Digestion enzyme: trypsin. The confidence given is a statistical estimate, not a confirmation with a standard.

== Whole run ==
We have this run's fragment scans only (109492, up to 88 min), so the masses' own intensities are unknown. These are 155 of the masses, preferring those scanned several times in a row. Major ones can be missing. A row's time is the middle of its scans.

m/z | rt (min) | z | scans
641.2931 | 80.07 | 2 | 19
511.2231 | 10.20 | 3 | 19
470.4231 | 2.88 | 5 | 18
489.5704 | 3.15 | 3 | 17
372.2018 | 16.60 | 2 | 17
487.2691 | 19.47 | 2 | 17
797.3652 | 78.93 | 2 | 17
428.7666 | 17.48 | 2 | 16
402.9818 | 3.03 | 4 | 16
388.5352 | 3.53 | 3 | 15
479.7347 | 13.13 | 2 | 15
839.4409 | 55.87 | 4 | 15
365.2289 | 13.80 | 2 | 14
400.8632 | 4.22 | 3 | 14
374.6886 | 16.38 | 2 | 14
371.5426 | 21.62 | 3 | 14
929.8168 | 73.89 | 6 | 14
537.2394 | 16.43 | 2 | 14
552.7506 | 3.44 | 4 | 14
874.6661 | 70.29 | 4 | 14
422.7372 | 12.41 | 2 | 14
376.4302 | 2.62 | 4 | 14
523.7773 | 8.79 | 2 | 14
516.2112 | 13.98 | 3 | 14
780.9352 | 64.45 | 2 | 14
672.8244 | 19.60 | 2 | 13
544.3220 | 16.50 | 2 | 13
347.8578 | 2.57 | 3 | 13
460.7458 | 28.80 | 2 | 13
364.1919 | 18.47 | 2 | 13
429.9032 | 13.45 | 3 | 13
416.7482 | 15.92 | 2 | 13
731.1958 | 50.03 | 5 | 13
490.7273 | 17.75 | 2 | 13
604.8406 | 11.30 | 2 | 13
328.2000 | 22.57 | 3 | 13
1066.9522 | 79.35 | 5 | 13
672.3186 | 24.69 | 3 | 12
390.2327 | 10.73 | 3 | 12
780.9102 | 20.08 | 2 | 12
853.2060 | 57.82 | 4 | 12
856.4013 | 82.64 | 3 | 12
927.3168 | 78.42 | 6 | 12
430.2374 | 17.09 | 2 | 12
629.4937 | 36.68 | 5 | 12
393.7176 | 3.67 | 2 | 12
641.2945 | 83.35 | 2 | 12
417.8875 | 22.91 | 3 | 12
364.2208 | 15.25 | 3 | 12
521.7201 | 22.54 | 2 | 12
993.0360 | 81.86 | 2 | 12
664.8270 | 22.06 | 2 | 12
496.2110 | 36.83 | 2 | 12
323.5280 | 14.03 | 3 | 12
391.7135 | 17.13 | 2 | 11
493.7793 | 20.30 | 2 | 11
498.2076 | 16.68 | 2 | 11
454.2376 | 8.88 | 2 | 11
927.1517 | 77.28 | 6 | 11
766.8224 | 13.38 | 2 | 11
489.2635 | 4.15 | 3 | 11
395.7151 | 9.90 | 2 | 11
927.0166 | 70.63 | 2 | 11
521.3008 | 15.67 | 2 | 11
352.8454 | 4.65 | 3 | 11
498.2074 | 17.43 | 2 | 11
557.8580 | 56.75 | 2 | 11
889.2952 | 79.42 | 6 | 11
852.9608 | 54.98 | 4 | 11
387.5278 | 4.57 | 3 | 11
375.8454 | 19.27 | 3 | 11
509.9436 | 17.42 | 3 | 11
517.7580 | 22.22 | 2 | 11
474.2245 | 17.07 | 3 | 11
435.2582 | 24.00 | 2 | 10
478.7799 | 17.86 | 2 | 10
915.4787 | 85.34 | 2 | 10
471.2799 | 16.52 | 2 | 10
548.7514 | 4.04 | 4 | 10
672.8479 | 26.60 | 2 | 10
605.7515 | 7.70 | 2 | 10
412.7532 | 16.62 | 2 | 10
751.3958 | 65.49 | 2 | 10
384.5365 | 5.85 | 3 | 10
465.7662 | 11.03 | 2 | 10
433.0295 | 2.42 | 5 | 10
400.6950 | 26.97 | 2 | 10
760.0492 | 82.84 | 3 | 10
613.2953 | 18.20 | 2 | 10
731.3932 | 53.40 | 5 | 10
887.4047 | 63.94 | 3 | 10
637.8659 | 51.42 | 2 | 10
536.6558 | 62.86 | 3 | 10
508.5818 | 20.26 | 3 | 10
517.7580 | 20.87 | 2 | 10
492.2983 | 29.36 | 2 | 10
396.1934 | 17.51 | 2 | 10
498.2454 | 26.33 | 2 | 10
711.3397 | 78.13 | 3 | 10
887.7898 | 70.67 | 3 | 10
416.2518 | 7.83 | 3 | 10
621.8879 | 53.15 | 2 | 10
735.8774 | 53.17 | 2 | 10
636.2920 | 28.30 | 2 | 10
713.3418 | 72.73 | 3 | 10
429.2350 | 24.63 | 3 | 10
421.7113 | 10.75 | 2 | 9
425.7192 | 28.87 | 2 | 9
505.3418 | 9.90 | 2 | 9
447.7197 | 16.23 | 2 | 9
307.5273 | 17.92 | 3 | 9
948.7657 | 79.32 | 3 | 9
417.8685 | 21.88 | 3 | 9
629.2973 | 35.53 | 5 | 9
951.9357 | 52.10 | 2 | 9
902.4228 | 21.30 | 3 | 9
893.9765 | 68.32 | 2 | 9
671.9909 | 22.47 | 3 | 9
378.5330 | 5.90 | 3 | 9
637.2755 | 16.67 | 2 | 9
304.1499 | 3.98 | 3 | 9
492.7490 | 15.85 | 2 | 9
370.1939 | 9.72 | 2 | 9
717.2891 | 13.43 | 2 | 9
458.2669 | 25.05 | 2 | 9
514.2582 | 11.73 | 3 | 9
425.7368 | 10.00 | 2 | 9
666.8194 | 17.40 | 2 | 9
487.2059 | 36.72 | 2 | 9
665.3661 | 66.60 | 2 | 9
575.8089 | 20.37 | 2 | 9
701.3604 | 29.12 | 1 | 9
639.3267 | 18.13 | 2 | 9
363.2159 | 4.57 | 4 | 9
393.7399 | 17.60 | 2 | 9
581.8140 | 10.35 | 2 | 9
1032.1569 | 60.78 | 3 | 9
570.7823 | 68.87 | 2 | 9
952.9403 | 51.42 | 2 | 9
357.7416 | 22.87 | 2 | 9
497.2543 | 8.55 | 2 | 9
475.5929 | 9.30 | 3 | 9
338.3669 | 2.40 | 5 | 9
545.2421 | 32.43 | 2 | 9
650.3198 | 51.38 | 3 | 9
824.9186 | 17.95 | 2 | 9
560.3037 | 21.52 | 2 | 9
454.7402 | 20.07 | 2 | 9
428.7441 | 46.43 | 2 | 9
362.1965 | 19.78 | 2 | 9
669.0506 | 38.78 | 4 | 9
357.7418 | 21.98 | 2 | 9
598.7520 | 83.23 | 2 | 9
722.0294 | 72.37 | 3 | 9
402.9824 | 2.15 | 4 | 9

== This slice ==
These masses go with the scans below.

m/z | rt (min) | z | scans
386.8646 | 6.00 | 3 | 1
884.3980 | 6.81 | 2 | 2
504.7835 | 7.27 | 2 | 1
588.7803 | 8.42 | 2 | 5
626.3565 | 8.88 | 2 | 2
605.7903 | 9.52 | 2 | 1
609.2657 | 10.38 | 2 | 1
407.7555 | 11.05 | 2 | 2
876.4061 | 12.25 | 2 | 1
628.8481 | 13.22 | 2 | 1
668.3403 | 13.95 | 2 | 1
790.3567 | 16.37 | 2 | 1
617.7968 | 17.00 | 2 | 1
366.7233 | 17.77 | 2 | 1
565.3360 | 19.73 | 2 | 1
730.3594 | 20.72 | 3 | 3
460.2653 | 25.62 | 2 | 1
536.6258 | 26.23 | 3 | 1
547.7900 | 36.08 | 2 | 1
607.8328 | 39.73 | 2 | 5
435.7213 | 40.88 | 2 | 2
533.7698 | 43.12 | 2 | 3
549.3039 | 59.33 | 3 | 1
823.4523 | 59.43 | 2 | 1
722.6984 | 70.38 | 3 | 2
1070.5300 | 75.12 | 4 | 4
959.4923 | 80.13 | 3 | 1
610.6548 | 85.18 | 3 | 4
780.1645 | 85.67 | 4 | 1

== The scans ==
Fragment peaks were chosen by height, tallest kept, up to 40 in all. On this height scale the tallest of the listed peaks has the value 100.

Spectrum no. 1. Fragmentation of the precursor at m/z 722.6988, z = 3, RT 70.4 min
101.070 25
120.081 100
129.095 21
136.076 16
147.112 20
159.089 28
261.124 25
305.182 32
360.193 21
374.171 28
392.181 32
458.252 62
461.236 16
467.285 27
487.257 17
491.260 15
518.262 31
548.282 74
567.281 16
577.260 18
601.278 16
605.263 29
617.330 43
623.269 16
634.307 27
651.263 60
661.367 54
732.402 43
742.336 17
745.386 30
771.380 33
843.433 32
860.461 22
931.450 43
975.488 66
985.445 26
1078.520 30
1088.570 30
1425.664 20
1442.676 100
Fragment assignments:
y1+ 147.11
y3+ 305.18
y4+ 491.26
y5+ 548.28
y6+ 661.37
y7+ 732.40
y8+ 860.46
y9+ 975.49
y10+ 1088.57
b2+ 261.12
b3+ 360.19
b4+ 461.24
b5+ 518.26
b6+ 617.33
b7+ 745.39
b9+ 931.45
b10+ 1078.52
y8-NH3+ 843.43
imm(Q) 101.07
imm(F) 120.08
imm(Y) 136.08
imm(W) 159.09
Candidate peptides: {"PYVTGVQEGFLDQAIGWASK": "firm, 99%"}

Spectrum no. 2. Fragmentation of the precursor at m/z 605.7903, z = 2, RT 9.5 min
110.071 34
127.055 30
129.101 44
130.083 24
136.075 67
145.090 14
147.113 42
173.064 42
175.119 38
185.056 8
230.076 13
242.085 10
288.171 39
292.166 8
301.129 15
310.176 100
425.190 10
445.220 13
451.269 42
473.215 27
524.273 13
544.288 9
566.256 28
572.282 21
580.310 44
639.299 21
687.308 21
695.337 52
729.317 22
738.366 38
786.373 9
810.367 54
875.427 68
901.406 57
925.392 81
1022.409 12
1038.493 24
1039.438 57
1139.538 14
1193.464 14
Fragment assignments:
y1+ 147.11
y2+ 310.18
y4+ 524.27
y5+ 639.30
y6+ 738.37
y7+ 875.43
y8+ 1038.49
y9+ 1139.54
b4+ 473.22
b5+ 572.28
b6+ 687.31
b7+ 786.37
b8+ 901.41
y1-H2O+ 129.10
y2-H2O+ 292.17
a4+ 445.22
a5+ 544.29
internal YH 301.13
imm(H) 110.07
imm(Y) 136.08
Candidate peptides: {"ATYHVDVDYK": "firm, 99%"}

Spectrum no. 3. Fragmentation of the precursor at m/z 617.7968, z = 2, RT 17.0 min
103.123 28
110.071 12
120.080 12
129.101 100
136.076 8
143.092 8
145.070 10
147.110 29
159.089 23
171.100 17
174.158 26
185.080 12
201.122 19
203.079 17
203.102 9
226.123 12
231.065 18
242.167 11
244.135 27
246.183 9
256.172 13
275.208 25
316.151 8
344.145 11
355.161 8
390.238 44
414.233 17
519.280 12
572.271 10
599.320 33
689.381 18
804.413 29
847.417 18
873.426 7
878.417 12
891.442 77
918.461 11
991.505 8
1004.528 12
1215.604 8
Fragment assignments:
y1+ 147.11
y2+ 275.21
y3+ 390.24
y4+ 519.28
y6+ 689.38
y7+ 804.41
y8+ 891.44
y9+ 1004.53
b2+ 231.07
b3+ 344.15
y8-H2O+ 873.43
a3+ 316.15
Candidate peptides: {"DDISDAVEDKK": "firm, 99%"}

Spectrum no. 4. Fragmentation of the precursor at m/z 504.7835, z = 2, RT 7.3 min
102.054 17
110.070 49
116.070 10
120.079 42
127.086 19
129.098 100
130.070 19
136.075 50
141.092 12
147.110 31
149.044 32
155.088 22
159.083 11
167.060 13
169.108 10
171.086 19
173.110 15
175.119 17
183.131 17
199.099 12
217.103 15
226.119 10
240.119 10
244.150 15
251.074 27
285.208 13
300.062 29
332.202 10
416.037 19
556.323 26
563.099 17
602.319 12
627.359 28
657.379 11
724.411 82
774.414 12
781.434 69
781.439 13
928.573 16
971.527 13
Fragment assignments:
y1+ 175.12
y6+ 556.32
y7+ 627.36
y8+ 724.41
y9+ 781.43
internal GPA 226.12
Candidate peptides: {"GAVGPAGAVGPR": "good, 90%"}

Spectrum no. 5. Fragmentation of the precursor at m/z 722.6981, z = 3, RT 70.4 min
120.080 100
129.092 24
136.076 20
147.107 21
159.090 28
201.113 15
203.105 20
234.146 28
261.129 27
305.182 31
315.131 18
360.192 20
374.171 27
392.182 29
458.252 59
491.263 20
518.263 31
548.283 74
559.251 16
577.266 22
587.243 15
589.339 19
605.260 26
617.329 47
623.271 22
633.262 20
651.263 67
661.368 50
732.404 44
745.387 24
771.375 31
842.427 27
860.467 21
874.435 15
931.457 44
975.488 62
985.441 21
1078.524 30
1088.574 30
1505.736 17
The same precursor as scan 1 and at about the same time. Recurring here: that scan's y3+, y4+, y5+, y6+, y7+, y8+, y9+ and y10+.
Fragment assignments:
y2+ 234.15
y3+ 305.18
y4+ 491.26
y5+ 548.28
y6+ 661.37
y7+ 732.40
y8+ 860.47
y9+ 975.49
y10+ 1088.57
b3+ 360.19
b5+ 518.26
b6+ 617.33
b7+ 745.39
b8+ 874.44
b9+ 931.46
b10+ 1078.52
b14+ 1505.74
a6+ 589.34
internal QEG 315.13
imm(F) 120.08
imm(Y) 136.08
imm(W) 159.09
Candidate peptides: {"PYVTGVQEGFLDQAIGWASK": "firm, 99%"}

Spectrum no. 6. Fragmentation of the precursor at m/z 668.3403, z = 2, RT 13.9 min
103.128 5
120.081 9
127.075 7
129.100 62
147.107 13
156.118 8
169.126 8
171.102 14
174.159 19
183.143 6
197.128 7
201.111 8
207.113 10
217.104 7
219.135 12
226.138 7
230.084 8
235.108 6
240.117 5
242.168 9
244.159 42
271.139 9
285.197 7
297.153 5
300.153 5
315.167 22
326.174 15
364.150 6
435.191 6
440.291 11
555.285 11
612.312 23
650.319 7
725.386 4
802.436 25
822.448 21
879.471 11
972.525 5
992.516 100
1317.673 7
Fragment assignments:
y7+ 802.44
y9+ 972.53
b2+ 235.11
b3+ 364.15
b4+ 435.19
a2+ 207.11
imm(F) 120.08
Candidate peptides: {"SFEAVPLDSDKK": "good, 90%"}

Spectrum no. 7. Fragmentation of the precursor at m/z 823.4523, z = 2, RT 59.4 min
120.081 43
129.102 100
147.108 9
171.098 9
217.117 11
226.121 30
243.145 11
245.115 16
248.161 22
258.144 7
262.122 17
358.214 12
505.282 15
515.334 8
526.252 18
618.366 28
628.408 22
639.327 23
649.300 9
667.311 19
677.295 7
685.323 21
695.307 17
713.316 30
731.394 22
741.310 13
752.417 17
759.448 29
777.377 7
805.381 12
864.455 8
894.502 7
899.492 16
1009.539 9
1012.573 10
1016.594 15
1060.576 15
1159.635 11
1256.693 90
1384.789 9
Fragment assignments:
y2+ 248.16
y4+ 526.25
y5+ 639.33
y6+ 752.42
y7+ 899.49
y8+ 1012.57
y9+ 1159.64
y10+ 1256.69
y11+ 1384.79
b2+ 262.12
b7+ 894.50
y1-H2O+ 129.10
internal PFL 358.21
internal PFLF 505.28
internal PFLFL 618.37
imm(F) 120.08
Candidate peptides: {"FNKPFLFLIYDTK": "firm, 99%"}

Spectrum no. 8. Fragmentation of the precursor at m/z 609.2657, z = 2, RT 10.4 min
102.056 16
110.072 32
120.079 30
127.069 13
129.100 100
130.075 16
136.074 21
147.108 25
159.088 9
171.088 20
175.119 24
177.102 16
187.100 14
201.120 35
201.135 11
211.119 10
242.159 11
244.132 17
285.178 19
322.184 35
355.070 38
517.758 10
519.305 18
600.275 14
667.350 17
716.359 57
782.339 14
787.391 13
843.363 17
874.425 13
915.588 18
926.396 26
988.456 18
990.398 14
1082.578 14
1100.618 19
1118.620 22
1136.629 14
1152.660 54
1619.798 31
Fragment assignments:
y1+ 175.12
y2+ 322.18
y4+ 600.28
y6+ 843.36
y7+ 990.40
y7-CH4SO+ 926.40
imm(E) 102.06
imm(F) 120.08
imm(Y) 136.07
Candidate peptides: {"VQM[+15.9949]NEYDFR": "firm, 99%"}

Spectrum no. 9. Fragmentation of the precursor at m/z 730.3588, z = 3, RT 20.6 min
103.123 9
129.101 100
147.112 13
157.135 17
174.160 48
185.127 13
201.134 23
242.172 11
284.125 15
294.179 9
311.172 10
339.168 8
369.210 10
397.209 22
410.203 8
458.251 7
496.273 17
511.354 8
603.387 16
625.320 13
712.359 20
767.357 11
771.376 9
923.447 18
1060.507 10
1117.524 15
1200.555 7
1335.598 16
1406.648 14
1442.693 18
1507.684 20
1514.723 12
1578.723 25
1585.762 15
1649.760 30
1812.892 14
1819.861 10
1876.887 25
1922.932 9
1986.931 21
Fragment assignments:
y1+ 147.11
y2+ 294.18
y6+ 767.36
y8+ 923.45
y9+ 1060.51
y10+ 1117.52
y12+ 1335.60
y13+ 1406.65
y14+ 1507.68
y15+ 1578.72
y16+ 1649.76
y18+ 1819.86
y19+ 1876.89
b2+ 185.13
y1-H2O+ 129.10
y15-CH4SO+ 1514.72
y16-CH4SO+ 1585.76
y19-CH4SO+ 1812.89
y20-H2O+ 1986.93
b5-NH3+ 410.20
a2+ 157.14
Candidate peptides: {"LAQGGLAATAAM[+15.9949]GHGVTEDQFK": "firm, 99%"}

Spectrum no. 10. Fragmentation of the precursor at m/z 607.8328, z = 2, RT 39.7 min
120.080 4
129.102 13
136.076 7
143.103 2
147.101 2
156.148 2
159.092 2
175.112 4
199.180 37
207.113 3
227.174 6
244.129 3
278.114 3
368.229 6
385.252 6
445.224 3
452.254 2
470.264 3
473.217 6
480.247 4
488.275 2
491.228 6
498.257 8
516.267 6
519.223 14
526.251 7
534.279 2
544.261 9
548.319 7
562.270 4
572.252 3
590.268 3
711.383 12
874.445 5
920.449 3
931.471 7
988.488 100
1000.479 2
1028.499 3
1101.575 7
Fragment assignments:
y3+ 385.25
y4+ 548.32
y5+ 711.38
y6+ 874.45
y7+ 931.47
y8+ 988.49
y9+ 1101.58
b2+ 227.17
y3-NH3+ 368.23
a2+ 199.18
internal GGY 278.11
imm(Y) 136.08
Candidate peptides: {"LIGGYYYPIR": "fair, 75%", "LLGGYYYPIR": "speculative, 25%"}
The I/L forms fit the peaks equally well.

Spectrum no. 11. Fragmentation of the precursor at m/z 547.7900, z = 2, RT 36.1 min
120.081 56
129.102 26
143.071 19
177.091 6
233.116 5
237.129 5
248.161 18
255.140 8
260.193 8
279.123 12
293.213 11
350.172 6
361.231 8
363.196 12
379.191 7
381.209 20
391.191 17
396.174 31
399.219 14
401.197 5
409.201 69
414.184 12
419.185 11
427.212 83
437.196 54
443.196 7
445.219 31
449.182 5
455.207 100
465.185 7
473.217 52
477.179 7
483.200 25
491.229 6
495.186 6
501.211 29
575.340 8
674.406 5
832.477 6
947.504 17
Fragment assignments:
y2+ 260.19
y5+ 575.34
y6+ 674.41
y8+ 832.48
y9+ 947.50
y1-H2O+ 129.10
imm(F) 120.08
Candidate peptides: {"FDGTVSIDLK": "good, 90%"}

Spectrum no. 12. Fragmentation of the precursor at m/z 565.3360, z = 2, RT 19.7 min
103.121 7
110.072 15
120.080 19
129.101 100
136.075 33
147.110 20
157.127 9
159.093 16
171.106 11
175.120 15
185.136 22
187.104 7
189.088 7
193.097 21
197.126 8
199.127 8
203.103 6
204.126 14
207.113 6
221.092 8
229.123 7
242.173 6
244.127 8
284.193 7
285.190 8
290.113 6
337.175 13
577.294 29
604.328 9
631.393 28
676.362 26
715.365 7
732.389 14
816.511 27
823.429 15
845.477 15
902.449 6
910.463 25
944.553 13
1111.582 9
Fragment assignments:
y1+ 147.11
y5+ 604.33
y6+ 732.39
y7+ 845.48
y8+ 944.55
b3+ 284.19
y1-H2O+ 129.10
y6-NH3+ 715.37
Candidate peptides: {"LAVIQSEQIK as its M+1 isotope": "good, 90%"}

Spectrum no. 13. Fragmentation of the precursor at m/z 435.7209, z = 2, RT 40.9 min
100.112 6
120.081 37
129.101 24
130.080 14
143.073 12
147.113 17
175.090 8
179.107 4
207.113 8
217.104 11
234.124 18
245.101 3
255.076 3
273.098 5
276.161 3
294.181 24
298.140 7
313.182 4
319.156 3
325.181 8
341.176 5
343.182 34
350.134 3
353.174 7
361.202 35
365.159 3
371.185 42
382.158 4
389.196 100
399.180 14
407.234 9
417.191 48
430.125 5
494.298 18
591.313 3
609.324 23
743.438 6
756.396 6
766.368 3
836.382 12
Fragment assignments:
y1+ 147.11
y2+ 294.18
y4+ 494.30
y5+ 609.32
y6+ 756.40
y1-H2O+ 129.10
y5-H2O+ 591.31
a2+ 234.12
internal FDS 350.13
imm(F) 120.08
Candidate peptides: {"NFDSLFK": "firm, 99%"}

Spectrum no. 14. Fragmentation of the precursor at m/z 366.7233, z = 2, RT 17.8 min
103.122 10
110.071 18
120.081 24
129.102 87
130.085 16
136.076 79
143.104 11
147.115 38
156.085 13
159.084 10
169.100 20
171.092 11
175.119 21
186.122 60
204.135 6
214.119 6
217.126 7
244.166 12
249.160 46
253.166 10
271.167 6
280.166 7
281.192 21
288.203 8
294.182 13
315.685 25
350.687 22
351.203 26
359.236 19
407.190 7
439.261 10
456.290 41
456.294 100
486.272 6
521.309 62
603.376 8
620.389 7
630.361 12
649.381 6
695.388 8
Fragment assignments:
y1+ 147.12
y2+ 294.18
y3+ 351.20
b2+ 186.12
b5+ 439.26
y1-H2O+ 129.10
y1-NH3+ 130.09
b2-NH3+ 169.10
imm(F) 120.08
Candidate peptides: {"KGVPGFK": "good, 90%"}

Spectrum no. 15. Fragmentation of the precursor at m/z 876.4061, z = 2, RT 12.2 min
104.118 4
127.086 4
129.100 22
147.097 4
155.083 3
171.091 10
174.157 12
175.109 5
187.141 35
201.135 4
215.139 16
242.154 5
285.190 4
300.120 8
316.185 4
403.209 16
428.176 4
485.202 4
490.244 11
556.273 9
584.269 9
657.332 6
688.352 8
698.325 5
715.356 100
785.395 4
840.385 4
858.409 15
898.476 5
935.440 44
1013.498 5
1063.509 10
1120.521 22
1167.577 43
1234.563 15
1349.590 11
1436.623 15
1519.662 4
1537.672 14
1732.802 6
Fragment assignments:
y3+ 403.21
y4+ 490.24
y6+ 715.36
y8+ 935.44
y9+ 1063.51
y10+ 1120.52
y11+ 1234.56
y13+ 1436.62
y14+ 1537.67
b2+ 215.14
b3+ 316.19
b13+ 1349.59
y6-NH3+ 698.33
y14-H2O+ 1519.66
Candidate peptides: {"TITSDNGQGYPQSPMR": "firm, 99%"}

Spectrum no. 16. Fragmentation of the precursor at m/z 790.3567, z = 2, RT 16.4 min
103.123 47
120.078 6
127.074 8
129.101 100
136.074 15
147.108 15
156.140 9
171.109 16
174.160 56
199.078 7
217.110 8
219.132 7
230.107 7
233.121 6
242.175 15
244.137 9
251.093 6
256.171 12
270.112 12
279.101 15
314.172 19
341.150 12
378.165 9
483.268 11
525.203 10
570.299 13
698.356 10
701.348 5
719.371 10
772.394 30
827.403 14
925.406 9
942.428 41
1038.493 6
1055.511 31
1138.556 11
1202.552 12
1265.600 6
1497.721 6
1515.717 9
Fragment assignments:
y4+ 483.27
y5+ 570.30
y6+ 698.36
y7+ 827.40
y8+ 942.43
y9+ 1055.51
y10+ 1202.55
b2+ 279.10
b3+ 378.17
b4+ 525.20
y8-NH3+ 925.41
y9-NH3+ 1038.49
y10-CH4SO+ 1138.56
imm(Y) 136.07
Candidate peptides: {"YDVM[+15.9949]IDEQSPRPN": "firm, 99%"}

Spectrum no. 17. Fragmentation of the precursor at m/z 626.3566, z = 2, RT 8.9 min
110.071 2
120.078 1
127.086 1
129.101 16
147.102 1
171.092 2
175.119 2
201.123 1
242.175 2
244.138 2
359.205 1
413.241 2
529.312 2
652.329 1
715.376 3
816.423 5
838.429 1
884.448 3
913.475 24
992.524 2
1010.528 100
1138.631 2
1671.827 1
Fragment assignments:
y1+ 175.12
y3+ 359.21
y5+ 529.31
y7+ 715.38
y8+ 816.42
y9+ 913.48
y10+ 1010.53
y11+ 1138.63
y2-H2O+ 244.14
y10-H2O+ 992.52
Candidate peptides: {"LKPPTGEGLPSR": "firm, 99%"}

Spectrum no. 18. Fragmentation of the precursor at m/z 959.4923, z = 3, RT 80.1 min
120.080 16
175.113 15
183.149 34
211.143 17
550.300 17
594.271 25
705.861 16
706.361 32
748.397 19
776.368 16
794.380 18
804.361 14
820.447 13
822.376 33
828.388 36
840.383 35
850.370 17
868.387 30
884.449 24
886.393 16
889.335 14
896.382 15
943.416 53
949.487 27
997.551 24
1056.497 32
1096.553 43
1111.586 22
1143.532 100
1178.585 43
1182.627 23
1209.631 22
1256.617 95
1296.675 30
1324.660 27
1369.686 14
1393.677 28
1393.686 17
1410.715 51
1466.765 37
Fragment assignments:
y4+ 550.30
y6+ 828.39
y7+ 943.42
y8+ 1056.50
y9+ 1143.53
y10+ 1256.62
y11+ 1369.69
y12+ 1466.77
b8+ 997.55
b9+ 1111.59
b10+ 1182.63
b11+ 1296.68
b12+ 1410.72
b12++ 705.86
b12-NH3+ 1393.69
internal PI-CO 183.15
internal PI 211.14
imm(F) 120.08
Candidate peptides: {"IIFHPEFLNANNPILSLDYDEFVR": "firm, 99%"}

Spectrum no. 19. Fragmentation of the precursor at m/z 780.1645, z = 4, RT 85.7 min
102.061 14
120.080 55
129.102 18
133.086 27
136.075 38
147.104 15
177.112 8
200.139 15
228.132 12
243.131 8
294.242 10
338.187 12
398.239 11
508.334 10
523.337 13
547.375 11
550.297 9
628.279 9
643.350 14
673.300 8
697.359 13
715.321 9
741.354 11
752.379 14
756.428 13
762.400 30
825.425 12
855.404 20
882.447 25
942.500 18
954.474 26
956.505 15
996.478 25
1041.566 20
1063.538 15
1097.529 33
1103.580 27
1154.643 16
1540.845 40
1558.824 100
Fragment assignments:
y6+ 643.35
y7+ 756.43
y9+ 942.50
y10+ 1041.57
y11+ 1154.64
b5+ 628.28
b6+ 741.35
b7+ 855.40
b8+ 954.47
precursor++ 1558.82
Candidate peptides: {"HTM[+15.9949]EIINVLTDQNPLQVIVDAIINSGPR as its M+1 isotope": "fair, 70%", "HTM[+15.9949]EIINVLTDQN[+0.9840]PLQVIVDAIINSGPR": "speculative, 15%", "something else": "speculative, 15%"}
Deamidation and a 13C precursor both add about 1 Da.

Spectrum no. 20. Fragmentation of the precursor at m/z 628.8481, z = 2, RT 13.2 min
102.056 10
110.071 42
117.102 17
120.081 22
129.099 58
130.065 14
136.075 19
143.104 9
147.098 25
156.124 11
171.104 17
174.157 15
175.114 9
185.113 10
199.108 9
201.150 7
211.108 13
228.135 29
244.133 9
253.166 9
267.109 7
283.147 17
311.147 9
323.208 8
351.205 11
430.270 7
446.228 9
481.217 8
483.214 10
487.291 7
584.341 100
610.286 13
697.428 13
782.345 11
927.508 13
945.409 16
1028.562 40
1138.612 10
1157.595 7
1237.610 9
Fragment assignments:
y4+ 430.27
y5+ 487.29
y6+ 584.34
y7+ 697.43
y9+ 927.51
y10+ 1028.56
b2+ 228.14
y11-H2O+ 1138.61
b2-NH3+ 211.11
internal PGPV 351.21
imm(E) 102.06
Candidate peptides: {"VQTTEIPGPVSK as its M+1 isotope": "firm, 99%"}

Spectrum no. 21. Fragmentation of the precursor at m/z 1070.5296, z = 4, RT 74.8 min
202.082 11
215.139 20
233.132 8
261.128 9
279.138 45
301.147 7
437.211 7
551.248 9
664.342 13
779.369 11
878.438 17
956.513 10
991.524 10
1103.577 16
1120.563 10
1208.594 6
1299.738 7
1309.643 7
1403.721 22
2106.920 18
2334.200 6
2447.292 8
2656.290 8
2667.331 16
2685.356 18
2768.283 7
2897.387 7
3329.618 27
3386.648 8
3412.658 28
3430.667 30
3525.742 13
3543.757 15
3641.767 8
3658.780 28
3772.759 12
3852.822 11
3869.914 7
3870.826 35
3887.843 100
Fragment assignments: no ion series assigned
Candidate peptides: unidentified

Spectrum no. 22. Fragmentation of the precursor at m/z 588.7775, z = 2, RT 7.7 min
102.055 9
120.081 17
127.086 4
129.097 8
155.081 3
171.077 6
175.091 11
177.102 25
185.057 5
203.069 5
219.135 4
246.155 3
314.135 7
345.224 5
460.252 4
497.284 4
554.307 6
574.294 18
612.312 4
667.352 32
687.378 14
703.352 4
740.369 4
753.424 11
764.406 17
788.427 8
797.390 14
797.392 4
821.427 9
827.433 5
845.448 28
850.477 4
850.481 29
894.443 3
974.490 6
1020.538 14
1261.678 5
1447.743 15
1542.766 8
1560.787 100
Fragment assignments:
y2+ 246.16
y3+ 345.22
y4+ 460.25
y5+ 574.29
y6+ 687.38
y7+ 788.43
y8+ 845.45
y9+ 974.49
y8-H2O+ 827.43
b2-H2O+ 185.06
imm(E) 102.06
Candidate peptides: {"DSEGTINDVAR": "firm, 99%"}

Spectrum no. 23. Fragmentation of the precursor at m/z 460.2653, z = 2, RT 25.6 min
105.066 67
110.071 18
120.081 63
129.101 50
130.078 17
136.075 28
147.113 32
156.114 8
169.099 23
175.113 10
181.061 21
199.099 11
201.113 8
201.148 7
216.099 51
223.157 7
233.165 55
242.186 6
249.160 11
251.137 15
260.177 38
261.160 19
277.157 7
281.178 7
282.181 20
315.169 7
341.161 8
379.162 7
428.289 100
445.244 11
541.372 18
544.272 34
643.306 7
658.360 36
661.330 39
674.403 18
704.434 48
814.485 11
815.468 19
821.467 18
Fragment assignments:
y1+ 147.11
y4+ 428.29
y5+ 541.37
y6+ 704.43
b2+ 216.10
b3+ 379.16
y1-H2O+ 129.10
y2-H2O+ 242.19
y7-NH3+ 815.47
b6-NH3+ 643.31
internal LPA 282.18
internal YLPA 445.24
imm(Y) 136.08
Candidate peptides: {"SQYLPALK": "firm, 98%"}

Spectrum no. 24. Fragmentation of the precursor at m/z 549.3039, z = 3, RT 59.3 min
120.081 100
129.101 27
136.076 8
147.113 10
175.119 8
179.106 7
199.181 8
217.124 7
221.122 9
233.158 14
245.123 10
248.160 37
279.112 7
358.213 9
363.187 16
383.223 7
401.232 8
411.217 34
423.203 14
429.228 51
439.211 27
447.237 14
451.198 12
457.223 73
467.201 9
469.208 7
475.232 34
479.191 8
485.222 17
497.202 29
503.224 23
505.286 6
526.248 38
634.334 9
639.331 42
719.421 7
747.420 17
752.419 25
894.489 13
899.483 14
The same neutral mass as scan 7, in a different charge state and at about the same time. Recurring here: scan 7's b7+, y2+, y4+, y5+, y6+ and y7+.
Fragment assignments:
y1+ 147.11
y2+ 248.16
y3+ 363.19
y4+ 526.25
y5+ 639.33
y6+ 752.42
y7+ 899.48
b5+ 634.33
b6+ 747.42
b7+ 894.49
y1-H2O+ 129.10
a6+ 719.42
internal PFL 358.21
imm(F) 120.08
imm(Y) 136.08
Candidate peptides: {"FNKPFLFLIYDTK": "firm, 99%"}

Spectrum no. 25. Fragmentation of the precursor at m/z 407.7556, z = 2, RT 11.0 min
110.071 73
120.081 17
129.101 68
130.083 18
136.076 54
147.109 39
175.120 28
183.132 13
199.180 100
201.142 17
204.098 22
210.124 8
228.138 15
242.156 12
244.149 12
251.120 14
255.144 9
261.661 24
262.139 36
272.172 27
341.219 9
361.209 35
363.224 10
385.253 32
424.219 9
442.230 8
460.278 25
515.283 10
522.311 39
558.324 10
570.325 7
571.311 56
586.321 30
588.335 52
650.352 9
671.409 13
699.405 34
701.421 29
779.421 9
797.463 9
Fragment assignments:
y2+ 262.14
y3+ 361.21
y4+ 460.28
y5+ 588.34
y6+ 701.42
y5-H2O+ 570.33
y5-NH3+ 571.31
a2+ 199.18
internal IQV 341.22
internal QVVD 442.23
Candidate peptides: {"LIQVVDK": "good, 95%"}

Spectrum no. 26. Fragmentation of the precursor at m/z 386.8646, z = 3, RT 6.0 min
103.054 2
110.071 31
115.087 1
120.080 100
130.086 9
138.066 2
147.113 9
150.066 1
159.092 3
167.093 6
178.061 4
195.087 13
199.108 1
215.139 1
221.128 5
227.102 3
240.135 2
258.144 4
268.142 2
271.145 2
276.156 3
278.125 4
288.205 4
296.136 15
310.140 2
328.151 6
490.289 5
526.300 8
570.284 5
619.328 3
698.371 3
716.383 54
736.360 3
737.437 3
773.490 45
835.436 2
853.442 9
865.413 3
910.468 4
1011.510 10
Fragment assignments:
y1+ 147.11
y2+ 276.16
y4+ 490.29
y5+ 619.33
y6+ 716.38
y7+ 853.44
y8+ 910.47
y9+ 1011.51
y1-NH3+ 130.09
y2-H2O+ 258.14
y6-H2O+ 698.37
y7-H2O+ 835.44
b8-H2O+ 865.41
a2+ 221.13
internal GH-CO 167.09
internal GH 195.09
internal PE-CO 199.11
internal TL 215.14
internal PE 227.10
internal TGH-H2O 278.13
internal TGH 296.14
internal PET-H2O 310.14
internal PET 328.15
imm(H) 110.07
imm(F) 120.08
Candidate peptides: {"FTGHPETLEK": "firm, 99%"}

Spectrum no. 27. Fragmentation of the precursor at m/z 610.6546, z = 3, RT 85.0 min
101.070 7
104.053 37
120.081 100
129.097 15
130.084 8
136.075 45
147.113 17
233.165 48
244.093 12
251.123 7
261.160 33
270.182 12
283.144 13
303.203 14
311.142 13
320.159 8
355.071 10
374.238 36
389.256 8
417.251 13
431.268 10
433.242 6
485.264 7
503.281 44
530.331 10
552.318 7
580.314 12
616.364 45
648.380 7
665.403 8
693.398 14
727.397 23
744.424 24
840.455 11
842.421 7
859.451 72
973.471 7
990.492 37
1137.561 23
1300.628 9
Fragment assignments:
y1+ 147.11
y3+ 303.20
y5+ 503.28
y6+ 616.36
y7+ 744.42
y8+ 859.45
y9+ 990.49
y10+ 1137.56
y11+ 1300.63
b2+ 261.16
b3+ 374.24
b4+ 431.27
b5+ 530.33
b6+ 693.40
b7+ 840.46
y1-NH3+ 130.08
y5-H2O+ 485.26
y7-NH3+ 727.40
y8-NH3+ 842.42
y9-NH3+ 973.47
a2+ 233.17
a6+ 665.40
internal DQ 244.09
internal LGV 270.18
internal GVY 320.16
internal FLGV 417.25
internal LGVY 433.24
imm(Q) 101.07
imm(M) 104.05
imm(F) 120.08
imm(Y) 136.08
Candidate peptides: {"LFLGVYFMDQIEAGVK": "firm, 99%"}

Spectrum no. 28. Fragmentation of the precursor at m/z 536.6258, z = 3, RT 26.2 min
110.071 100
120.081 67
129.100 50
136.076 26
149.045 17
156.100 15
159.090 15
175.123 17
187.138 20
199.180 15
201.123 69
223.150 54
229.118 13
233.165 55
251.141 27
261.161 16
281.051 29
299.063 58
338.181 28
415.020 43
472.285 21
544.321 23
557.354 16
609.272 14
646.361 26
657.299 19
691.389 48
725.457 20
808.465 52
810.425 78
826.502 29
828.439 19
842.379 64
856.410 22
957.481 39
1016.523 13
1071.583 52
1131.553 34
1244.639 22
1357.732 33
Fragment assignments:
y4+ 544.32
y5+ 691.39
y8+ 1016.52
y9+ 1131.55
y10+ 1244.64
y11+ 1357.73
imm(H) 110.07
imm(F) 120.08
Candidate peptides: {"HILLDSTHFQQIR": "firm, 99%"}

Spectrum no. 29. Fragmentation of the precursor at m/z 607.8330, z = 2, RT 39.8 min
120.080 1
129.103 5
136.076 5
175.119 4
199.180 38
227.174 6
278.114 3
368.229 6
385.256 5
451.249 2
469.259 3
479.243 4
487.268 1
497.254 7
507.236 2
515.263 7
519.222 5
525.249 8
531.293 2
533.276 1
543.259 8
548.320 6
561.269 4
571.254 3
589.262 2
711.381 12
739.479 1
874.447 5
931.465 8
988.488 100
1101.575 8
Fragment assignments:
y1+ 175.12
y3+ 385.26
y4+ 548.32
y5+ 711.38
y6+ 874.45
y7+ 931.47
y8+ 988.49
y9+ 1101.58
b2+ 227.17
y3-NH3+ 368.23
y4-NH3+ 531.29
a2+ 199.18
internal GGY 278.11
imm(Y) 136.08
Candidate peptides: {"LIGGYYYPIR": "fair, 75%", "LLGGYYYPIR": "speculative, 25%"}
The I/L forms fit the peaks equally well.

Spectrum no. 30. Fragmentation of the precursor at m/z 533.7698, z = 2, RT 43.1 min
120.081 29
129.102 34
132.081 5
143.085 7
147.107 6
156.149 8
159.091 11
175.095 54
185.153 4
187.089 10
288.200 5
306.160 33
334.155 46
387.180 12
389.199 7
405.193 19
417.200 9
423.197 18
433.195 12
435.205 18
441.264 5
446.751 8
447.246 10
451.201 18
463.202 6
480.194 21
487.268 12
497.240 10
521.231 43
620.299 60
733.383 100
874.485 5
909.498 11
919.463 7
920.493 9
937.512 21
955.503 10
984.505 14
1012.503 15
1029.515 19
Fragment assignments:
y5+ 521.23
y6+ 620.30
y7+ 733.38
y8+ 919.46
b2+ 334.16
a2+ 306.16
imm(F) 120.08
imm(W) 159.09
Candidate peptides: {"FWLVGSSDR": "firm, 98%"}

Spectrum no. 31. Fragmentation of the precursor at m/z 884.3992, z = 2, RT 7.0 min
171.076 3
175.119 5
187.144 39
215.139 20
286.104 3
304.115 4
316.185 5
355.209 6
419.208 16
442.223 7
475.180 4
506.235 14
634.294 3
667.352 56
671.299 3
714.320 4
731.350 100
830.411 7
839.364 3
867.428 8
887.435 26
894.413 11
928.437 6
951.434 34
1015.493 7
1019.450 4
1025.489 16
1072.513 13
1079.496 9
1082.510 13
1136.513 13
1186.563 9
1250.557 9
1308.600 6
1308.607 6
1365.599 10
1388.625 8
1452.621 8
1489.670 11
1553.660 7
Compared with scan 15, the neutral mass is about 15.99 Da heavier. Shared peaks include scan 15's b2+ and b3+. Shifted by that mass: scan 15's y4+ to 506.24, y6+ to 731.35, y8+ to 951.43, y9+ to 1079.50, y10+ to 1136.51.
Fragment assignments:
y1+ 175.12
y3+ 419.21
y4+ 506.24
y5+ 634.29
y6+ 731.35
y7+ 894.41
y8+ 951.43
y9+ 1079.50
y10+ 1136.51
y11+ 1250.56
y12+ 1365.60
y13+ 1452.62
y14+ 1553.66
b2+ 215.14
b3+ 316.19
y3-CH4SO+ 355.21
y6-CH4SO+ 667.35
y6-NH3+ 714.32
y7-CH4SO+ 830.41
y8-CH4SO+ 887.44
y9-CH4SO+ 1015.49
y10-CH4SO+ 1072.51
y11-CH4SO+ 1186.56
y13-CH4SO+ 1388.63
y14-CH4SO+ 1489.67
b7-H2O+ 671.30
b10-H2O+ 1019.45
a2+ 187.14
internal TSD-H2O 286.10
internal TSD 304.12
Candidate peptides: {"TITSDNGQGYPQSPM[+15.9949]R": "firm, 99%"}

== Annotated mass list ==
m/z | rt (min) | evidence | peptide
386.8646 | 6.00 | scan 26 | FTGHPETLEK
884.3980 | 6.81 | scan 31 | TITSDNGQGYPQSPM[+15.9949]R
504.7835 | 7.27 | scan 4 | GAVGPAGAVGPR
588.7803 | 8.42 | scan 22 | DSEGTINDVAR
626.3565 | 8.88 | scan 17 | LKPPTGEGLPSR
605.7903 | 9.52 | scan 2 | ATYHVDVDYK
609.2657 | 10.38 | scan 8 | VQM[+15.9949]NEYDFR
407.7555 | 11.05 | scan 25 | LIQVVDK
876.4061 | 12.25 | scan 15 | TITSDNGQGYPQSPMR
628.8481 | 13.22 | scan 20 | VQTTEIPGPVSK as its M+1 isotope
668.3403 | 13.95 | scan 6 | SFEAVPLDSDKK
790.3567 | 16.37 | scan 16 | YDVM[+15.9949]IDEQSPRPN
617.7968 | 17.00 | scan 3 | DDISDAVEDKK
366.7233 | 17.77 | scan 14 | KGVPGFK
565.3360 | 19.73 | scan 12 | LAVIQSEQIK as its M+1 isotope
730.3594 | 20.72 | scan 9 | LAQGGLAATAAM[+15.9949]GHGVTEDQFK
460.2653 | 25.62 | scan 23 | SQYLPALK
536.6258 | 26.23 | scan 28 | HILLDSTHFQQIR
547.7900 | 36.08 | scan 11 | FDGTVSIDLK
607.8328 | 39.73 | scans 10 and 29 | LIGGYYYPIR (I or L uncertain)
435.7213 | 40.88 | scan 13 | NFDSLFK
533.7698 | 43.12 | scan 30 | FWLVGSSDR
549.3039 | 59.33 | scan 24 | FNKPFLFLIYDTK
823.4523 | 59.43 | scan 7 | FNKPFLFLIYDTK
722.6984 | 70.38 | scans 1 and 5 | PYVTGVQEGFLDQAIGWASK
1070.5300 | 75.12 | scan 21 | not assigned
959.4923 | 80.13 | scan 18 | IIFHPEFLNANNPILSLDYDEFVR
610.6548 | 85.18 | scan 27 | LFLGVYFMDQIEAGVK
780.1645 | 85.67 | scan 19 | HTM[+15.9949]EIINVLTDQNPLQVIVDAIINSGPR as its M+1 isotope (uncertain)